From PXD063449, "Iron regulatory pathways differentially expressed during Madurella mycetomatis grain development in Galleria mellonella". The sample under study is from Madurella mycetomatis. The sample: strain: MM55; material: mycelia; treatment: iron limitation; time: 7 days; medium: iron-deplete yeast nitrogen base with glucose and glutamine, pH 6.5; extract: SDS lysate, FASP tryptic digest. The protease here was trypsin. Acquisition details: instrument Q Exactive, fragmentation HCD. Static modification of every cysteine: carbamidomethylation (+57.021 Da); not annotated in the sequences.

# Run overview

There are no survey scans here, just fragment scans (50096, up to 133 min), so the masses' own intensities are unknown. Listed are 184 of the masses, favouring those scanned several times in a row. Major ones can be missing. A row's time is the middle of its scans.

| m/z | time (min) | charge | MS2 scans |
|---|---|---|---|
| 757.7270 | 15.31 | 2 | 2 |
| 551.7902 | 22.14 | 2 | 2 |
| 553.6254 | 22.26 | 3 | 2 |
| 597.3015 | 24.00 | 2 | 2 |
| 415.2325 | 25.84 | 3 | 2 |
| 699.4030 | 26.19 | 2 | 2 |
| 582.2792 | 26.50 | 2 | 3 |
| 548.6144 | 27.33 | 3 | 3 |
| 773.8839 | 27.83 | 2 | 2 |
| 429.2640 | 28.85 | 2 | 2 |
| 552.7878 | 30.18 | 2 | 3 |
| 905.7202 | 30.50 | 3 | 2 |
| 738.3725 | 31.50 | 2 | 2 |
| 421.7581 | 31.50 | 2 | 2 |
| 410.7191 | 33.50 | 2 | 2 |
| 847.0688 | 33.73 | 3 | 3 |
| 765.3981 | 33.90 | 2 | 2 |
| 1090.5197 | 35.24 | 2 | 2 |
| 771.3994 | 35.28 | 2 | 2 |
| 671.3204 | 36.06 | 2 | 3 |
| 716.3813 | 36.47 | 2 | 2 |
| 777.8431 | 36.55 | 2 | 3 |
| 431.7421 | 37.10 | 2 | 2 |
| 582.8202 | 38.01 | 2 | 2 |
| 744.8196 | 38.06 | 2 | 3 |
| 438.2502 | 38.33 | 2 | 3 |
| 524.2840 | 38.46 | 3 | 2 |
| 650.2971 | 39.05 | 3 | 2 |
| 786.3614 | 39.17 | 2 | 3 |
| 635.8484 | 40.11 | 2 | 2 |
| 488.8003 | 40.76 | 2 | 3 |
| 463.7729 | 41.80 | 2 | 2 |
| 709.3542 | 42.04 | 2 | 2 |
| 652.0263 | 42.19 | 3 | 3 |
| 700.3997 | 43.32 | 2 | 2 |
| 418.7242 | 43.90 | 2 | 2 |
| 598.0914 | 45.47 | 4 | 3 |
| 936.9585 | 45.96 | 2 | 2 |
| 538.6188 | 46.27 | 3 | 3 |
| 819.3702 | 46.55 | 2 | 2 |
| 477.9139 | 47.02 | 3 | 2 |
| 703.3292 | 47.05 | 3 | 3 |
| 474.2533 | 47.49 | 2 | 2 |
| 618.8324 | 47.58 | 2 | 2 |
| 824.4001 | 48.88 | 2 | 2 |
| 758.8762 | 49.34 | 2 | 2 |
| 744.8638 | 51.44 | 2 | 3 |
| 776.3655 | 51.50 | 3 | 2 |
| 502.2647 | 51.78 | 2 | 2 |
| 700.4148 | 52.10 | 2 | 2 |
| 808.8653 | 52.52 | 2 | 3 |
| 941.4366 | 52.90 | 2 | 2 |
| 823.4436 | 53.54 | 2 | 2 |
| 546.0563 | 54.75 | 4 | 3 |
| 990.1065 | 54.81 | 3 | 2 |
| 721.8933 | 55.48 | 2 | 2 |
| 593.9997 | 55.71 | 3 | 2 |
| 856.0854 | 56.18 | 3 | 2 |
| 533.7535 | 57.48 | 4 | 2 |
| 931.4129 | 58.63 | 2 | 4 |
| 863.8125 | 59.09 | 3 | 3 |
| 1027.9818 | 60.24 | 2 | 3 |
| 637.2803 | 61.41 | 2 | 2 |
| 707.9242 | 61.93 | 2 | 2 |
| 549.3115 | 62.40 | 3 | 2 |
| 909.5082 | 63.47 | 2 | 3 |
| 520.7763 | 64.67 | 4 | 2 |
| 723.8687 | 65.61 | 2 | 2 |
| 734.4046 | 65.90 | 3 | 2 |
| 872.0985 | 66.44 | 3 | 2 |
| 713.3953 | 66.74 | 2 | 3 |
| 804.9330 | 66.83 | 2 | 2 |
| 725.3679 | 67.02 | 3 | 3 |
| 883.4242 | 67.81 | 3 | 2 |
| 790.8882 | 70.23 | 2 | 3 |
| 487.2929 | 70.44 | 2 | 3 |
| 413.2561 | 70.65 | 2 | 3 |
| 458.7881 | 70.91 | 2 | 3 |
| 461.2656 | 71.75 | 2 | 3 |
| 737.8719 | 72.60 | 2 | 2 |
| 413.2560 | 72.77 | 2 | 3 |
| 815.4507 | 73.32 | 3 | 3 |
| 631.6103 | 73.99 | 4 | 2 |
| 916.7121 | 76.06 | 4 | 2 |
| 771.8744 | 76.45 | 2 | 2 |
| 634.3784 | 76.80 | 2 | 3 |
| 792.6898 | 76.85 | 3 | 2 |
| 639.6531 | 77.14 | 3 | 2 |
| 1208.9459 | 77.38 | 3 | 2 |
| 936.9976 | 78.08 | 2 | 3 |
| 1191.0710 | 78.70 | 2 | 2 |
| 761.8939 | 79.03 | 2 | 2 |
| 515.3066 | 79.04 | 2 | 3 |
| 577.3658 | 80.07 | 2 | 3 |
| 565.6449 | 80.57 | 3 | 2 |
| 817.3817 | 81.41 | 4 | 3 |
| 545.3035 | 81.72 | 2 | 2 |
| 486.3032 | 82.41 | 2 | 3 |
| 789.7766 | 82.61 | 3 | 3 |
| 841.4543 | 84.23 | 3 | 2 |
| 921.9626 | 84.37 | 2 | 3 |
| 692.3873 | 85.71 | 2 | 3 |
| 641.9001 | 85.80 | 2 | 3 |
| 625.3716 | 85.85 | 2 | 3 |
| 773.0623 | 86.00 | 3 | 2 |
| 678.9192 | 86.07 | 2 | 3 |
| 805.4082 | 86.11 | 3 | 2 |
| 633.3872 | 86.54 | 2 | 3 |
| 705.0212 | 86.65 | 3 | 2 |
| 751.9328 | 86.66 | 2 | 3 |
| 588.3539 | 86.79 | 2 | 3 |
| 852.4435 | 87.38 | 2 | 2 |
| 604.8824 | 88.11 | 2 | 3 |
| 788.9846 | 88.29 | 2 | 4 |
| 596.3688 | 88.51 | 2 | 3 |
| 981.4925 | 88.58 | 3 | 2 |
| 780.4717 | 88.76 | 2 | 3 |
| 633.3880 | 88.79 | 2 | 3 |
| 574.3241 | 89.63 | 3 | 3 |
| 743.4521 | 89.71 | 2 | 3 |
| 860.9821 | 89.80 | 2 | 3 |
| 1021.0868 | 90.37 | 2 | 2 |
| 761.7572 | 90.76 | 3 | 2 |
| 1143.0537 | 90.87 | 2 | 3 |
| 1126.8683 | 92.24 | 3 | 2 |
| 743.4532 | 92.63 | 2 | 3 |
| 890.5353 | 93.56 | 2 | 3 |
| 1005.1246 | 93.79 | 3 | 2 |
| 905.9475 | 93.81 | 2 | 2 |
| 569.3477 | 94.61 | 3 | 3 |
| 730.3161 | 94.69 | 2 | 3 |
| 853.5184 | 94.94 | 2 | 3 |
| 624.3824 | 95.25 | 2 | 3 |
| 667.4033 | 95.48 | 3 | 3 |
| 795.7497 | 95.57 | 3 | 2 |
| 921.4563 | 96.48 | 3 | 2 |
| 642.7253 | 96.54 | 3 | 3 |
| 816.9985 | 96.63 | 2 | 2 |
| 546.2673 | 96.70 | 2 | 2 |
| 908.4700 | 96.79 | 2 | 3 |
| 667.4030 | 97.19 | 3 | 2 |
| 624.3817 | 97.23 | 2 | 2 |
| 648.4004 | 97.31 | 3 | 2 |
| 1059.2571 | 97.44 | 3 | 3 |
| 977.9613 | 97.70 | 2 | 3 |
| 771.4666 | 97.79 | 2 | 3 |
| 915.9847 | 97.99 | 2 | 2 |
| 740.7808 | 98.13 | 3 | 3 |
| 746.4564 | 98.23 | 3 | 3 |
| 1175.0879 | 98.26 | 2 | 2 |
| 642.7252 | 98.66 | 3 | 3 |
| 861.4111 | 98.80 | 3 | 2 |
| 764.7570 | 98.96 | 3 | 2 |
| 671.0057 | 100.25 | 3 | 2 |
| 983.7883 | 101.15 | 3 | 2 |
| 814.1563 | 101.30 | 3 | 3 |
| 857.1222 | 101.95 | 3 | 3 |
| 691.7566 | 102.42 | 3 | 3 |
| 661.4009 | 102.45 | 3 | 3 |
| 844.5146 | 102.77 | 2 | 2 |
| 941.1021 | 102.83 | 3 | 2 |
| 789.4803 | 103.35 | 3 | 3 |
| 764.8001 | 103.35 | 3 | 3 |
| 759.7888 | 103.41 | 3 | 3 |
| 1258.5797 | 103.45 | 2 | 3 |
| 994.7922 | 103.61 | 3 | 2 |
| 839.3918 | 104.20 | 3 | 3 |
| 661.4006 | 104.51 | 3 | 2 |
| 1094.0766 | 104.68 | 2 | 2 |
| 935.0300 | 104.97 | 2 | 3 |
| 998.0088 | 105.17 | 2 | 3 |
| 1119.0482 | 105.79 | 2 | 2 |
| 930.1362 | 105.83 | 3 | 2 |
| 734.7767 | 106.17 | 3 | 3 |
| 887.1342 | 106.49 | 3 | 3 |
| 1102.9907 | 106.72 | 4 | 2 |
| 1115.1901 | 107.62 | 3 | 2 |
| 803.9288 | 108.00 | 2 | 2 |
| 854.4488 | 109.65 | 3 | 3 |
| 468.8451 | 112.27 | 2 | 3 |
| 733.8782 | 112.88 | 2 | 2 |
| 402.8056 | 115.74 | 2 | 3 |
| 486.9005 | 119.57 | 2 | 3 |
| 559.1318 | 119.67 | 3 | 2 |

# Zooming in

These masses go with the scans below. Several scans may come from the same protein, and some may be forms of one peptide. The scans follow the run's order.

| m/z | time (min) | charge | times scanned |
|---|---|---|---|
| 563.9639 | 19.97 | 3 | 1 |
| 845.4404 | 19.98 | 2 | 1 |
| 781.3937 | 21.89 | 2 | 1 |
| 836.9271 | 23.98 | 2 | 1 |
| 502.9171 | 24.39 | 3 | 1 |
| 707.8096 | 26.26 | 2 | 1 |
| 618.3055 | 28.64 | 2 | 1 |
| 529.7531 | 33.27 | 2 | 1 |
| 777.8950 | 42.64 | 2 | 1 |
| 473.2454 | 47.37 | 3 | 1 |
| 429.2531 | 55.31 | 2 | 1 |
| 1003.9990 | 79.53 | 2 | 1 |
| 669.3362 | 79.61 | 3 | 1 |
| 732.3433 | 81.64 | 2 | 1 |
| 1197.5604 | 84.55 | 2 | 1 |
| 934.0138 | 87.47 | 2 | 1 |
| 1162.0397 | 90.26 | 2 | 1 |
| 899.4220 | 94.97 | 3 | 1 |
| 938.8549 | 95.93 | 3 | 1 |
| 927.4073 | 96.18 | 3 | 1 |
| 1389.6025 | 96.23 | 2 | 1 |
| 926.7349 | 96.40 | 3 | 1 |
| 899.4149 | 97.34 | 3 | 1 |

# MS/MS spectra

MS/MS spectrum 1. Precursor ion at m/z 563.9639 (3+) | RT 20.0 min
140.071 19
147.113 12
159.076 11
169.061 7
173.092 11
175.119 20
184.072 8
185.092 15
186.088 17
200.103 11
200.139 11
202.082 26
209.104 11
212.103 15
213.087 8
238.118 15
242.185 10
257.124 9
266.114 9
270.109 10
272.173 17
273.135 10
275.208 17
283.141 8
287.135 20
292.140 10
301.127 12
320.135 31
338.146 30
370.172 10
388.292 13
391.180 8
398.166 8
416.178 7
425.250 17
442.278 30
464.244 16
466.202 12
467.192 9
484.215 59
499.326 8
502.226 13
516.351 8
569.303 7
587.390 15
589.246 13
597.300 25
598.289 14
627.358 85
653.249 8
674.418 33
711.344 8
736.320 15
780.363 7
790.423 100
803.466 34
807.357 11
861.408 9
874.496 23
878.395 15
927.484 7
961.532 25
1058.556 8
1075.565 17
Possible identities:
1. QTASNINSAESAQLKK (high)
Source protein: leucine--tRNA ligase (MMYC01_202298, A0A175W8V1)
Assignments:
147.11,y1
212.10,b2-H2O
213.09,b2-NH3
275.21,y2
283.14,b3-H2O
287.14,internal SAQ
370.17,b4-H2O
388.29,y3
416.18,internal ESAQ
484.22,b5-H2O
499.33,y4-NH3
502.23,b5
516.35,y4
587.39,y5
597.30,b6-H2O
598.29,b6-NH3
674.42,y6
711.34,b7-H2O
803.47,y7
874.50,y8
961.53,y9
1058.56,y10-NH3
1075.57,y10

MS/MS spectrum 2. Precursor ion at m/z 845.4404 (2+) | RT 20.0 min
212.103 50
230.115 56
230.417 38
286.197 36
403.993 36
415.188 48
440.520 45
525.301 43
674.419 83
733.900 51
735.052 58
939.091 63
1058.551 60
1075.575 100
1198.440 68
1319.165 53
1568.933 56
Possible identities:
1. QTASNINSAESAQLKK (low)
Source protein: leucine--tRNA ligase (MMYC01_202298, A0A175W8V1), if the peptide is right
Assignments:
212.10,b2-H2O
230.12,b2
674.42,y6
1058.55,y10-NH3
1075.58,y10

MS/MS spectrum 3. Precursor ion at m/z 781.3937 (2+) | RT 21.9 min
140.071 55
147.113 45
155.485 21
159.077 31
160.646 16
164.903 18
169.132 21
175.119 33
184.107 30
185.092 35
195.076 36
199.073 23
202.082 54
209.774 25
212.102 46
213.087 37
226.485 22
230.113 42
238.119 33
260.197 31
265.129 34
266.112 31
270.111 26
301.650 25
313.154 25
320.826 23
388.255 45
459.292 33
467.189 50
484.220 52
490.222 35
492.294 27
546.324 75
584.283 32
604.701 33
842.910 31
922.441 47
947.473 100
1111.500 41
Compared with scan 1, this peptide measures about 128.10 Da lighter. Shared peaks include that scan's y1. Shifted by that mass: scan 1's y3 to 260.20 (y2 here), y4 to 388.26 (y3 here), y5 to 459.29 (y4 here), y6 to 546.32 (y5 here), y10 to 947.47 (y9 here).
Possible identities:
1. QTASNINSAESAQLK (high)
Source protein: leucine--tRNA ligase (MMYC01_202298, A0A175W8V1)
Assignments:
147.11,y1
212.10,b2-H2O
213.09,b2-NH3
230.11,b2
260.20,y2
388.26,y3
459.29,y4
546.32,y5
947.47,y9

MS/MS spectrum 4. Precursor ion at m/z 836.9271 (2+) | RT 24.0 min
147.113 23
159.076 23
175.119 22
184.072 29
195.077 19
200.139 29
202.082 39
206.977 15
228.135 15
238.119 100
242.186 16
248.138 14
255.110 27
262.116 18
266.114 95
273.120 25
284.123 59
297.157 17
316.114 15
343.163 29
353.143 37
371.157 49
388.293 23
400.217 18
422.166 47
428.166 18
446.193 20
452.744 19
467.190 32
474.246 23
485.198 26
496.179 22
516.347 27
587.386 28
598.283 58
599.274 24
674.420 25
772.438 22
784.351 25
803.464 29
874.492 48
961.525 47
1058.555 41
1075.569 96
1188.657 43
Against scan 1, this peptide measures about 17.03 Da lighter. Recurring here: scan 1's y3, y4, y5, y6, y7, y8, y9 and y10. Moved by the same mass: scan 1's b5 to 485.20.
Possible identities:
1. [-17.0265]-QTASNINSAESAQLKK (high)
Source protein: leucine--tRNA ligase (MMYC01_202298, A0A175W8V1)
Assignments:
147.11,y1
159.08,internal AS
184.07,internal SN-H2O
195.08,b2-H2O
200.14,internal NI-CO
202.08,internal SN
228.14,internal NI
242.19,internal LK
255.11,internal ASN-H2O
266.11,b3-H2O
273.12,internal ASN
284.12,b3
343.16,a4
353.14,b4-H2O
371.16,b4
388.29,y3
400.22,internal SAQL
467.19,b5-H2O
485.20,b5
516.35,y4
587.39,y5
598.28,b6
674.42,y6
803.46,y7
874.49,y8
961.53,y9
1058.56,y10-NH3
1075.57,y10
1188.66,y11

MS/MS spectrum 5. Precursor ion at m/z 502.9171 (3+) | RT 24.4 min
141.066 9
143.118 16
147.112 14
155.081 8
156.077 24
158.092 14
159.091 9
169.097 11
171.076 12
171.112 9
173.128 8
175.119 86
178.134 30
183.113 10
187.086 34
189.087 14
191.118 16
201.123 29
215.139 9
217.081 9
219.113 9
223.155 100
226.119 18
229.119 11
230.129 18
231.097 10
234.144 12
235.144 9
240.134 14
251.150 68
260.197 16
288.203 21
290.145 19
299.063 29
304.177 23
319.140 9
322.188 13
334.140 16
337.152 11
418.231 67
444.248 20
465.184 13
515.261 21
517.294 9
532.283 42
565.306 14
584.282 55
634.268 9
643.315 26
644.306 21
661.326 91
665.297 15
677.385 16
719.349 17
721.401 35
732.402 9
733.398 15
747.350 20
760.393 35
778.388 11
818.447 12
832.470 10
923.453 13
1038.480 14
Possible identities:
1. HIAFDYVENKDR (high)
Source protein: leucine--tRNA ligase (MMYC01_202298, A0A175W8V1)
Assignments:
158.09,y1-NH3
175.12,y1
191.12,internal AF-CO
201.12,internal VE-CO
219.11,internal AF
223.16,a2
229.12,internal VE
251.15,b2
290.15,y2
304.18,b3-H2O
322.19,b3
334.14,internal AFD
515.26,y4-NH3
532.28,y4
584.28,b5
643.32,y5-H2O
644.31,y5-NH3
661.33,y5
719.35,a6
747.35,b6
760.39,y6
923.45,y7
1038.48,y8

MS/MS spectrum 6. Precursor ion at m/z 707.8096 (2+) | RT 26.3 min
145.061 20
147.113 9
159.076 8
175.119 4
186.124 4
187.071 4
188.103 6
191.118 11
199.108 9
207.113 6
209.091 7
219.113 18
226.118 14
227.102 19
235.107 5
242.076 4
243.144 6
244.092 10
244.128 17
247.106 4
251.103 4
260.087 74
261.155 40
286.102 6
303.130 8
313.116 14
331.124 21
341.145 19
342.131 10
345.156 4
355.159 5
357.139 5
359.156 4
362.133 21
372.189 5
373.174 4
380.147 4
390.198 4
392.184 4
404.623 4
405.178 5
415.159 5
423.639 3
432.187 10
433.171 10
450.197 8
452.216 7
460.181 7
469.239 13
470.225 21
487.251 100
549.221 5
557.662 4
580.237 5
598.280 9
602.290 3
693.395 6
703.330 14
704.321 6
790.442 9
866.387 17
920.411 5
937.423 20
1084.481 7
Possible identities:
1. SGDAFAYSEPENK (high)
Source protein: leucine--tRNA ligase (MMYC01_202298, A0A175W8V1)
Assignments:
145.06,b2
147.11,y1
159.08,internal DA-CO
187.07,internal DA
191.12,internal AF-CO
199.11,internal EP-CO
207.11,internal AY-CO
209.09,internal EP-H2O
219.11,internal AF
227.10,internal EP
235.11,internal AY
242.08,b3-H2O
243.14,y2-H2O
244.09,internal EN
244.13,y2-NH3
251.10,internal YS
260.09,b3
261.16,y2
303.13,a4
313.12,b4-H2O
331.12,b4
341.15,internal PEN
362.13,internal YSE-H2O
372.19,y3-H2O
373.17,y3-NH3
380.15,internal YSE
390.20,y3
405.18,internal DAFA
460.18,b5-H2O
469.24,y4-H2O
470.23,y4-NH3
487.25,y4
598.28,y5-H2O
703.33,y6
866.39,y7
937.42,y8

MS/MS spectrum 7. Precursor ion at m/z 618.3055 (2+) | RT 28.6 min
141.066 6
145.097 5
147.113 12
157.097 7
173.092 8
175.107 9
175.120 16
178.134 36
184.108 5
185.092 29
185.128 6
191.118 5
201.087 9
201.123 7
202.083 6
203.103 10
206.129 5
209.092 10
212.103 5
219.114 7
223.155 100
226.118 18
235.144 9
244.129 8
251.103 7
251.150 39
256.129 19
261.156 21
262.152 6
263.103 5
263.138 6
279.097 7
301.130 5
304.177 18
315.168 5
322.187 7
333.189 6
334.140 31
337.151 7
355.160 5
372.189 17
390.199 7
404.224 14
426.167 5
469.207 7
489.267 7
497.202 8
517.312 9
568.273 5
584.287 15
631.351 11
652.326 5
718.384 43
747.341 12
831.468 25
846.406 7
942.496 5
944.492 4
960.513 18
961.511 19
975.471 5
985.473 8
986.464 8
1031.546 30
Against scan 5, this peptide measures about 271.13 Da lighter. Recurring here: that scan's b2, b3, b5 and b6. Moved by the same mass: scan 5's y4 to 261.16 (y2 here), y5 to 390.20 (y3 here), y6 to 489.27 (y4 here), y7 to 652.33 (y5 here).
Possible identities:
1. HIAFDYVENK (high)
Source protein: leucine--tRNA ligase (MMYC01_202298, A0A175W8V1)
Assignments:
147.11,y1
223.16,a2
244.13,y2-NH3
251.15,b2
261.16,y2
304.18,b3-H2O
322.19,b3
334.14,internal AFD
372.19,y3-H2O
390.20,y3
426.17,internal FDY
489.27,y4
497.20,internal AFDY
584.29,b5
652.33,y5
747.34,b6
846.41,b7
975.47,b8
985.47,y8
Probable second peptide in the scan: TTAELSNLAASR [z=2] - y1 175.12, b2 203.10, y2 262.15, y3 333.19, y4 404.22, y5 517.31, y6 631.35, y7 718.38, y8 831.47, y9 960.51, y10 1031.55

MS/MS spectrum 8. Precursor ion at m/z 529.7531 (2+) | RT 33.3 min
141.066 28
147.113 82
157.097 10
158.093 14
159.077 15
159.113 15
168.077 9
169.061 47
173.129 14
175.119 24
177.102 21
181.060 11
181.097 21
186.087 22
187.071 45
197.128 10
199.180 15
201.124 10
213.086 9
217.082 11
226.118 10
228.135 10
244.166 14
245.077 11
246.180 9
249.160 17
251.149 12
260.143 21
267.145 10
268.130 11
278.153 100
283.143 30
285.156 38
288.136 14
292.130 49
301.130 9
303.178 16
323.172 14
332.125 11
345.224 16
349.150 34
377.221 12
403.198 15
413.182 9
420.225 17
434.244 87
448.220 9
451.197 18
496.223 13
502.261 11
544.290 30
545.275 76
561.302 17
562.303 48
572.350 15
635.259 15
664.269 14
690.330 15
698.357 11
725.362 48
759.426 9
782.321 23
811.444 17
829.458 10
Possible identities:
1. EGFYQGVMK (high)
Source protein: leucine--tRNA ligase (MMYC01_202298, A0A175W8V1)
Assignments:
147.11,y1
157.10,internal GV
158.09,internal QG-CO
159.08,a2
169.06,b2-H2O
186.09,internal QG
187.07,b2
260.14,y2-H2O
278.15,y2
285.16,internal QGV
288.14,internal GVM
292.13,internal YQ
349.15,internal YQG
377.22,y3
434.24,y4
448.22,internal YQGV
545.28,y5-NH3
562.30,y5
664.27,b6-H2O
725.36,y6

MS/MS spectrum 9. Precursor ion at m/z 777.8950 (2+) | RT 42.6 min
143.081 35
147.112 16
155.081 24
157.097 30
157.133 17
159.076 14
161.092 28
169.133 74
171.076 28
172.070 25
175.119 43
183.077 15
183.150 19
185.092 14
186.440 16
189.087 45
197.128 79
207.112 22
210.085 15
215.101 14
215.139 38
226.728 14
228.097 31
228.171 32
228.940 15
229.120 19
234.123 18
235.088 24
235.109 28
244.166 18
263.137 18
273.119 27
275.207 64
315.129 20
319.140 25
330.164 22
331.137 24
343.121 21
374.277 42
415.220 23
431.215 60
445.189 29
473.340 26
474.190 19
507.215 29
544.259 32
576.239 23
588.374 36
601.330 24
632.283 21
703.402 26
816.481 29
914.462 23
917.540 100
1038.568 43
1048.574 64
Possible identities:
1. STGNFMTLDDVVKK (high)
Source protein: leucine--tRNA ligase (MMYC01_202298, A0A175W8V1)
Assignments:
147.11,y1
161.09,a2
171.08,b2-H2O
189.09,b2
228.10,b3-H2O
273.12,internal TGN
275.21,y2
319.14,internal GNF
330.16,internal TLD
343.12,b4-NH3
374.28,y3
473.34,y4
507.22,b5
588.37,y5
703.40,y6
816.48,y7
917.54,y8
1048.57,y9

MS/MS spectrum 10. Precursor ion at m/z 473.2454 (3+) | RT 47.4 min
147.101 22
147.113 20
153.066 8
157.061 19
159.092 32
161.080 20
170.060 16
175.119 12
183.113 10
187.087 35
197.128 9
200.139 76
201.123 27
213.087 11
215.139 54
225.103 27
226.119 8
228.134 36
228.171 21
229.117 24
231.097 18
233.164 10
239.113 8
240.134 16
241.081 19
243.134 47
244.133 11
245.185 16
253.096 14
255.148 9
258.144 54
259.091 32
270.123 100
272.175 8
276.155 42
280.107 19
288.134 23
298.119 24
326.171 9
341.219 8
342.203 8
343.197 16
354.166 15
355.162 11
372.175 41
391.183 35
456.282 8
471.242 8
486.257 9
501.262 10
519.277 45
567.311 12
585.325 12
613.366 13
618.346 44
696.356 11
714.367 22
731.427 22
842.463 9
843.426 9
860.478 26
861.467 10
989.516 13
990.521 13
Possible identities:
1. EWIEEIVKDEK (high)
Source protein: leucine--tRNA ligase (MMYC01_202298, A0A175W8V1)
Assignments:
147.11,y1
159.09,W immonium
187.09,y3-H2O++
258.14,y2-H2O
276.16,y2
288.13,a2
298.12,b2-H2O
342.20,internal EIV
343.20,internal VKD
354.17,internal IEE-H2O
372.18,internal IEE
391.18,y3
456.28,internal IVKD
471.24,internal EEIV
486.26,y8-H2O++
501.26,y4-H2O
519.28,y4
618.35,y5
731.43,y6
842.46,y7-H2O
860.48,y7
989.52,y8
990.52,y8 isotope

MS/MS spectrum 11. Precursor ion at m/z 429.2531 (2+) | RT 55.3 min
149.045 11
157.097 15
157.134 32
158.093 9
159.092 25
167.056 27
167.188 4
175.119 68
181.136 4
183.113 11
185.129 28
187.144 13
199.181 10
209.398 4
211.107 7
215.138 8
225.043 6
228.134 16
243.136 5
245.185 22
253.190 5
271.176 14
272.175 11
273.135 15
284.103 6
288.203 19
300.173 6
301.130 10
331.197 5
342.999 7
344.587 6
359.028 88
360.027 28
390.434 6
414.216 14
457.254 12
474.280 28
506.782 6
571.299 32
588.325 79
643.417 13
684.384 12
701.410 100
Possible identities:
1. GVLNWLR (high)
Source protein: leucine--tRNA ligase (MMYC01_202298, A0A175W8V1)
Assignments:
157.10,b2
158.09,y1-NH3
159.09,W immonium
175.12,y1
228.13,internal LN
271.18,y2-NH3
272.18,internal WL-CO
273.14,internal NW-CO
288.20,y2
300.17,internal WL
301.13,internal NW
414.22,internal LNW
457.25,y3-NH3
474.28,y3
571.30,y4-NH3
588.33,y4
684.38,y5-NH3
701.41,y5

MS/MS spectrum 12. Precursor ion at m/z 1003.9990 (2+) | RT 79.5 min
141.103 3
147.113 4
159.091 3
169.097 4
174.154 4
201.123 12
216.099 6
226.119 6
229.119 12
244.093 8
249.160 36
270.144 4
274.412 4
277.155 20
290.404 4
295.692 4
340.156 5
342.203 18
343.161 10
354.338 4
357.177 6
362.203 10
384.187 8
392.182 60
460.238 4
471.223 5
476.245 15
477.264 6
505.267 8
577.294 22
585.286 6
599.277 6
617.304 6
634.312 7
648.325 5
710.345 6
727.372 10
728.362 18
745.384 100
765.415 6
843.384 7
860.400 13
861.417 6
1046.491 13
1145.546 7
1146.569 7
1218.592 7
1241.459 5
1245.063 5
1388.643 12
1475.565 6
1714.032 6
Possible identities:
1. YIDLLNEVWDPATNSQK picked at isotope +1 (high)
Source protein: leucine--tRNA ligase (MMYC01_202298, A0A175W8V1)
Assignments:
141.10,internal PA-CO
147.11,y1
159.09,W immonium
169.10,internal PA
201.12,internal ID-CO
216.10,internal TN
229.12,internal ID
244.09,internal NE
249.16,a2
270.14,internal PAT
277.16,b2
342.20,internal IDL
343.16,internal NEV
357.18,internal LNE
362.20,y3
384.19,internal PATN
392.18,b3
471.22,internal PATNS
476.25,y4
505.27,b4
577.29,y5
599.28,internal PATNSQ
648.33,y6
727.37,y7-H2O
728.36,y7-NH3
745.38,y7
843.38,y8-NH3
860.40,y8
1046.49,y9
1145.55,y10
1146.57,b9
1388.64,y12

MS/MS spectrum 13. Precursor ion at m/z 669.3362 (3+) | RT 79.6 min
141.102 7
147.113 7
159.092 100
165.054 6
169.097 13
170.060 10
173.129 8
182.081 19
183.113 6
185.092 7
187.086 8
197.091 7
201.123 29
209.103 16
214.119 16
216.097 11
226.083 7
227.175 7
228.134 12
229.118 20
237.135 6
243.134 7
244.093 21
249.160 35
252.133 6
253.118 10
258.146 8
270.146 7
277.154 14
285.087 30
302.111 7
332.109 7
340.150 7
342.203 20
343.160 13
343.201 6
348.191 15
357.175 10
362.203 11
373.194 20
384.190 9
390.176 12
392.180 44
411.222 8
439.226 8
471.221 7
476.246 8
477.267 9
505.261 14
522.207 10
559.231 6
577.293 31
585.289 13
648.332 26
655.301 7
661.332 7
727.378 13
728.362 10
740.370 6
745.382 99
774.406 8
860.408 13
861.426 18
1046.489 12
Possible identities:
1. YIDLLNEVWDPATNSQK (high)
Source protein: leucine--tRNA ligase (MMYC01_202298, A0A175W8V1)
Assignments:
141.10,internal PA-CO
147.11,y1
159.09,W immonium
169.10,internal PA
201.12,internal ID-CO
216.10,internal TN
226.08,internal NE-H2O
227.18,internal LL
228.13,internal LN
229.12,internal ID
244.09,internal NE
249.16,a2
252.13,internal PAT-H2O
258.15,y2-NH3
270.15,internal PAT
277.15,b2
302.11,internal WD
342.20,internal IDL
343.16,internal NEV
357.18,internal LNE
362.20,y3
373.19,y7++
384.19,internal PATN
392.18,b3
471.22,internal PATNS
476.25,y4
477.27,a4
505.26,b4
577.29,y5
648.33,y6
727.38,y7-H2O
728.36,y7-NH3
745.38,y7
860.41,y8
861.43,b7
1046.49,y9

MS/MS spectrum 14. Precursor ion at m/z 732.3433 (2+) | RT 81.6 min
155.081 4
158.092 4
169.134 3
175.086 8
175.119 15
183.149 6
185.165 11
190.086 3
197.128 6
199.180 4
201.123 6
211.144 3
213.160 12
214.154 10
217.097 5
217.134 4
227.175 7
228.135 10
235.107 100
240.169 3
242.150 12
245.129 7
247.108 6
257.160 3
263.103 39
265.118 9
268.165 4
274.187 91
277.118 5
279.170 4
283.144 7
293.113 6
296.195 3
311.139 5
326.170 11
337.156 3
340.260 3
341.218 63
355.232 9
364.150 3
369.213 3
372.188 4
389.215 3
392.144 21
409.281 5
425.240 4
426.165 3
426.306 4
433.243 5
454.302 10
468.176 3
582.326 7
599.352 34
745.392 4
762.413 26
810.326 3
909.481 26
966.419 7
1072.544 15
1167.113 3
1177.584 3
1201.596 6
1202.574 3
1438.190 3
Possible identities:
1. DFEYFYPLDVR (high)
Source protein: leucine--tRNA ligase (MMYC01_202298, A0A175W8V1)
Assignments:
158.09,y1-NH3
175.12,y1
183.15,internal PL-CO
211.14,internal PL
235.11,a2
257.16,y2-NH3
263.10,b2
265.12,internal EY-CO
274.19,y2
277.12,internal FE
283.14,internal YF-CO
293.11,internal EY
311.14,internal YF
326.17,internal PLD
364.15,a3
372.19,y3-NH3
389.22,y3
392.14,b3
425.24,internal PLDV
582.33,y5-NH3
599.35,y5
745.39,y6-NH3
762.41,y6
909.48,y7
1072.54,y8
1201.60,y9

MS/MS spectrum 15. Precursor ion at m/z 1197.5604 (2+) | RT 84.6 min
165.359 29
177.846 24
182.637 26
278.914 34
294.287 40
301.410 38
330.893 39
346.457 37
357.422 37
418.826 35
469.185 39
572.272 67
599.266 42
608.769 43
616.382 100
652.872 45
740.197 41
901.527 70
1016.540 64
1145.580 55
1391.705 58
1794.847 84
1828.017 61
Possible identities:
1. ADAGDGISDSNFVEDVADNTILR (fairly high)
Source protein: leucine--tRNA ligase (MMYC01_202298, A0A175W8V1)
Assignments:
616.38,y5
901.53,y8
1016.54,y9
1145.58,y10
1391.71,y12
1794.85,y16

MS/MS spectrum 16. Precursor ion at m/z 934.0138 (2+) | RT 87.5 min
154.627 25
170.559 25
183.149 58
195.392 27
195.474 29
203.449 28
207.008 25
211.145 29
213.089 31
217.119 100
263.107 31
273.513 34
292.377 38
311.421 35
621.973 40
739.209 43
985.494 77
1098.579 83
Possible identities:
1. KEWADLEIIPIIQTPT (low)
Source protein: leucine--tRNA ligase (MMYC01_202298, A0A175W8V1), if the peptide is right
Assignments:
217.12,y2
985.49,b8
1098.58,b9

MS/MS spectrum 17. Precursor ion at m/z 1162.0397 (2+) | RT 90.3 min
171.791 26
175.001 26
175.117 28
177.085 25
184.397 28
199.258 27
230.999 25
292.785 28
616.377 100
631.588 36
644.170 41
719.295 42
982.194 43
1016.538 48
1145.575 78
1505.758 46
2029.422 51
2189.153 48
Compared with scan 15, this peptide measures about 71.04 Da lighter. The peaks in common include scan 15's y5, y9 and y10.
Possible identities:
1. DAGDGISDSNFVEDVADNTILR (low)
Source protein: leucine--tRNA ligase (MMYC01_202298, A0A175W8V1), if the peptide is right
Assignments:
175.12,y1
616.38,y5
1016.54,y9
1145.58,y10
1505.76,y13

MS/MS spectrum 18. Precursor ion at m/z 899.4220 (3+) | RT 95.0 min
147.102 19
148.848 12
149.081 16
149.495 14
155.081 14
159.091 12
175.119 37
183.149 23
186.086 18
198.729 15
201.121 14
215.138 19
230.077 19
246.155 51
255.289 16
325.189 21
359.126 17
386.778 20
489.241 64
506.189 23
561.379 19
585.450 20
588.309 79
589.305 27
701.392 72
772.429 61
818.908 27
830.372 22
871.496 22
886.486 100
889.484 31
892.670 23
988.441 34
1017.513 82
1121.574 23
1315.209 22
Possible identities:
1. TGPLNDFQDALFDNEMNALVNEAR picked at isotope +2 (fairly high)
Source protein: leucine--tRNA ligase (MMYC01_202298, A0A175W8V1)
Assignments:
155.08,internal GP
175.12,y1
186.09,internal NA
230.08,internal ND
246.16,y2
325.19,internal PLN
489.24,y4
506.19,internal DFQD
588.31,y5
701.39,y6
772.43,y7
988.44,b9
1017.51,y9

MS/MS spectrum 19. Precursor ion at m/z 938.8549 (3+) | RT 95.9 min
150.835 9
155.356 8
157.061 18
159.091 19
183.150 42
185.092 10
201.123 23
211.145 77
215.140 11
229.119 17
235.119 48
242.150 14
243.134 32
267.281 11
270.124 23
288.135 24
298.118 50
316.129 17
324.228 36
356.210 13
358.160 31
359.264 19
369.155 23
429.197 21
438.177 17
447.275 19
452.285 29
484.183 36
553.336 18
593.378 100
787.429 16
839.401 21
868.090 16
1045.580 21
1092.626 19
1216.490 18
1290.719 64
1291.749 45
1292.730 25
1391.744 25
Possible identities:
1. EWADLEIIPIIQTPTSDLLAPHLVK picked at isotope +2 (low)
Source protein: leucine--tRNA ligase (MMYC01_202298, A0A175W8V1), if the peptide is right
Assignments:
159.09,W immonium
288.14,a2
298.12,b2-H2O
316.13,b2
324.23,internal IIP
358.16,internal DLE
359.26,y3
369.16,b3-H2O
429.20,internal ADLE
452.29,internal PIIQ
484.18,b4-H2O
553.34,internal PIIQT
593.38,y5
839.40,b7-H2O
1092.63,y10
1290.72,y12

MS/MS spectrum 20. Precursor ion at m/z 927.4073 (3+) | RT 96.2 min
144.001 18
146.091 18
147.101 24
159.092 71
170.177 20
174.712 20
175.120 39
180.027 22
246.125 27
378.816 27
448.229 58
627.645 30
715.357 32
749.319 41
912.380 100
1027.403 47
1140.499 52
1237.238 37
Possible identities:
1. SGDECTVALLDQWYLDYGEDSWR picked at isotope +2 (fairly high)
Source protein: leucine--tRNA ligase (MMYC01_202298, A0A175W8V1)
Assignments:
159.09,W immonium
175.12,y1
448.23,y3
749.32,y6
912.38,y7
1027.40,y8
1140.50,y9

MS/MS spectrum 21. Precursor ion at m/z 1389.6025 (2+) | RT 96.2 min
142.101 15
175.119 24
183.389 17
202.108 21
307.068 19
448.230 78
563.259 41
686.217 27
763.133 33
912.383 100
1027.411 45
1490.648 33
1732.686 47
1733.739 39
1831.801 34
Possible identities:
1. SGDECTVALLDQWYLDYGEDSWR (low)
Source protein: leucine--tRNA ligase (MMYC01_202298, A0A175W8V1), if the peptide is right
Assignments:
175.12,y1
448.23,y3
563.26,y4
912.38,y7
1027.41,y8

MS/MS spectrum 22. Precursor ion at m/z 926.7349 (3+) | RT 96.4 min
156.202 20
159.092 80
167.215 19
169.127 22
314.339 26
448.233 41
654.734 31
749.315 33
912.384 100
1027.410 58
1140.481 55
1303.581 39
Possible identities:
1. SGDECTVALLDQWYLDYGEDSWR (fairly high)
Source protein: leucine--tRNA ligase (MMYC01_202298, A0A175W8V1)
Assignments:
159.09,W immonium
448.23,y3
749.32,y6
912.38,y7
1027.41,y8
1140.48,y9
1303.58,y10

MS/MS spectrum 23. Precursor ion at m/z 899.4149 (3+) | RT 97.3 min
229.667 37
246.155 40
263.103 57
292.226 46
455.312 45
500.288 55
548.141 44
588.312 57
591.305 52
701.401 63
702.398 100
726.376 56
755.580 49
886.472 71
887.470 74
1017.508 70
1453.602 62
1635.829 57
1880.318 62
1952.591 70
Possible identities:
1. TGPLN[+0.9840]DFQDALFDNEMNALVNEAR picked at isotope +1 (very low)
2. TGPLNDFQDALFDN[+0.9840]EMNALVNEAR picked at isotope +1 (very low)
3. TGPLNDFQ[+0.9840]DALFDNEMNALVNEAR picked at isotope +1 (very low)
Source protein: leucine--tRNA ligase (MMYC01_202298, A0A175W8V1), if the peptide is right
Assignments (best match):
246.16,y2
588.31,y5
701.40,y6
702.40,y6 isotope
886.47,y8
887.47,y8 isotope
1017.51,y9

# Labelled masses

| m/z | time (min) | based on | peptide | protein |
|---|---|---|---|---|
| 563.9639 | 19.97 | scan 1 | QTASNINSAESAQLKK | leucine--tRNA ligase (A0A175W8V1) |
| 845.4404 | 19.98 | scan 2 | QTASNINSAESAQLKK (uncertain) | leucine--tRNA ligase (A0A175W8V1), if the peptide is right |
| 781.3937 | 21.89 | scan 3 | QTASNINSAESAQLK | leucine--tRNA ligase (A0A175W8V1) |
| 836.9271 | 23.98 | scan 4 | [-17.0265]-QTASNINSAESAQLKK | leucine--tRNA ligase (A0A175W8V1) |
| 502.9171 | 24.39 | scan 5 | HIAFDYVENKDR | leucine--tRNA ligase (A0A175W8V1) |
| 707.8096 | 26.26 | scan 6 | SGDAFAYSEPENK | leucine--tRNA ligase (A0A175W8V1) |
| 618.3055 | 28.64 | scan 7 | HIAFDYVENK | leucine--tRNA ligase (A0A175W8V1) |
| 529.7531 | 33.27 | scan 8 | EGFYQGVMK | leucine--tRNA ligase (A0A175W8V1) |
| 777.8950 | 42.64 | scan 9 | STGNFMTLDDVVKK | leucine--tRNA ligase (A0A175W8V1) |
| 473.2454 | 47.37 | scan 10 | EWIEEIVKDEK | leucine--tRNA ligase (A0A175W8V1) |
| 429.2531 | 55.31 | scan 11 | GVLNWLR | leucine--tRNA ligase (A0A175W8V1) |
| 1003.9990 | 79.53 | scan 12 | YIDLLNEVWDPATNSQK picked at isotope +1 | leucine--tRNA ligase (A0A175W8V1) |
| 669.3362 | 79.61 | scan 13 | YIDLLNEVWDPATNSQK | leucine--tRNA ligase (A0A175W8V1) |
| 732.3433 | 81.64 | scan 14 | DFEYFYPLDVR | leucine--tRNA ligase (A0A175W8V1) |
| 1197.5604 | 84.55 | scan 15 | ADAGDGISDSNFVEDVADNTILR | leucine--tRNA ligase (A0A175W8V1) |
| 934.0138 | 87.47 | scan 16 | KEWADLEIIPIIQTPT (uncertain) | leucine--tRNA ligase (A0A175W8V1), if the peptide is right |
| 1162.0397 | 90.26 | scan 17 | DAGDGISDSNFVEDVADNTILR (uncertain) | leucine--tRNA ligase (A0A175W8V1), if the peptide is right |
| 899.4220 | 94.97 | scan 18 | TGPLNDFQDALFDNEMNALVNEAR picked at isotope +2 | leucine--tRNA ligase (A0A175W8V1) |
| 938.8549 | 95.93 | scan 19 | EWADLEIIPIIQTPTSDLLAPHLVK picked at isotope +2 (uncertain) | leucine--tRNA ligase (A0A175W8V1), if the peptide is right |
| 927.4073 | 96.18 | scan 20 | SGDECTVALLDQWYLDYGEDSWR picked at isotope +2 | leucine--tRNA ligase (A0A175W8V1) |
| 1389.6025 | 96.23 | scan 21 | SGDECTVALLDQWYLDYGEDSWR (uncertain) | leucine--tRNA ligase (A0A175W8V1), if the peptide is right |
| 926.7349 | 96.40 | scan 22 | SGDECTVALLDQWYLDYGEDSWR | leucine--tRNA ligase (A0A175W8V1) |
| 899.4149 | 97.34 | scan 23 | TGPLN[+0.9840]DFQDALFDNEMNALVNEAR picked at isotope +1 (only a guess) | leucine--tRNA ligase (A0A175W8V1), if the peptide is right |

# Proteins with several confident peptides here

- Scans 1, 3, 4, 5, 6, 7, 8, 9, 10, 11, 12, 13, 14, 15, 18, 20 and 22: 14 peptides of leucine--tRNA ligase (MMYC01_202298, A0A175W8V1). These scans cover residues 501-509, 532-544, 549-583, 599-605, 700-710, 757-770, 781-803, 809-819, 822-845, 944-959 and 991-1007 of its 1119 residues. Scans 2, 16, 17, 19, 21 and 23 may belong here too.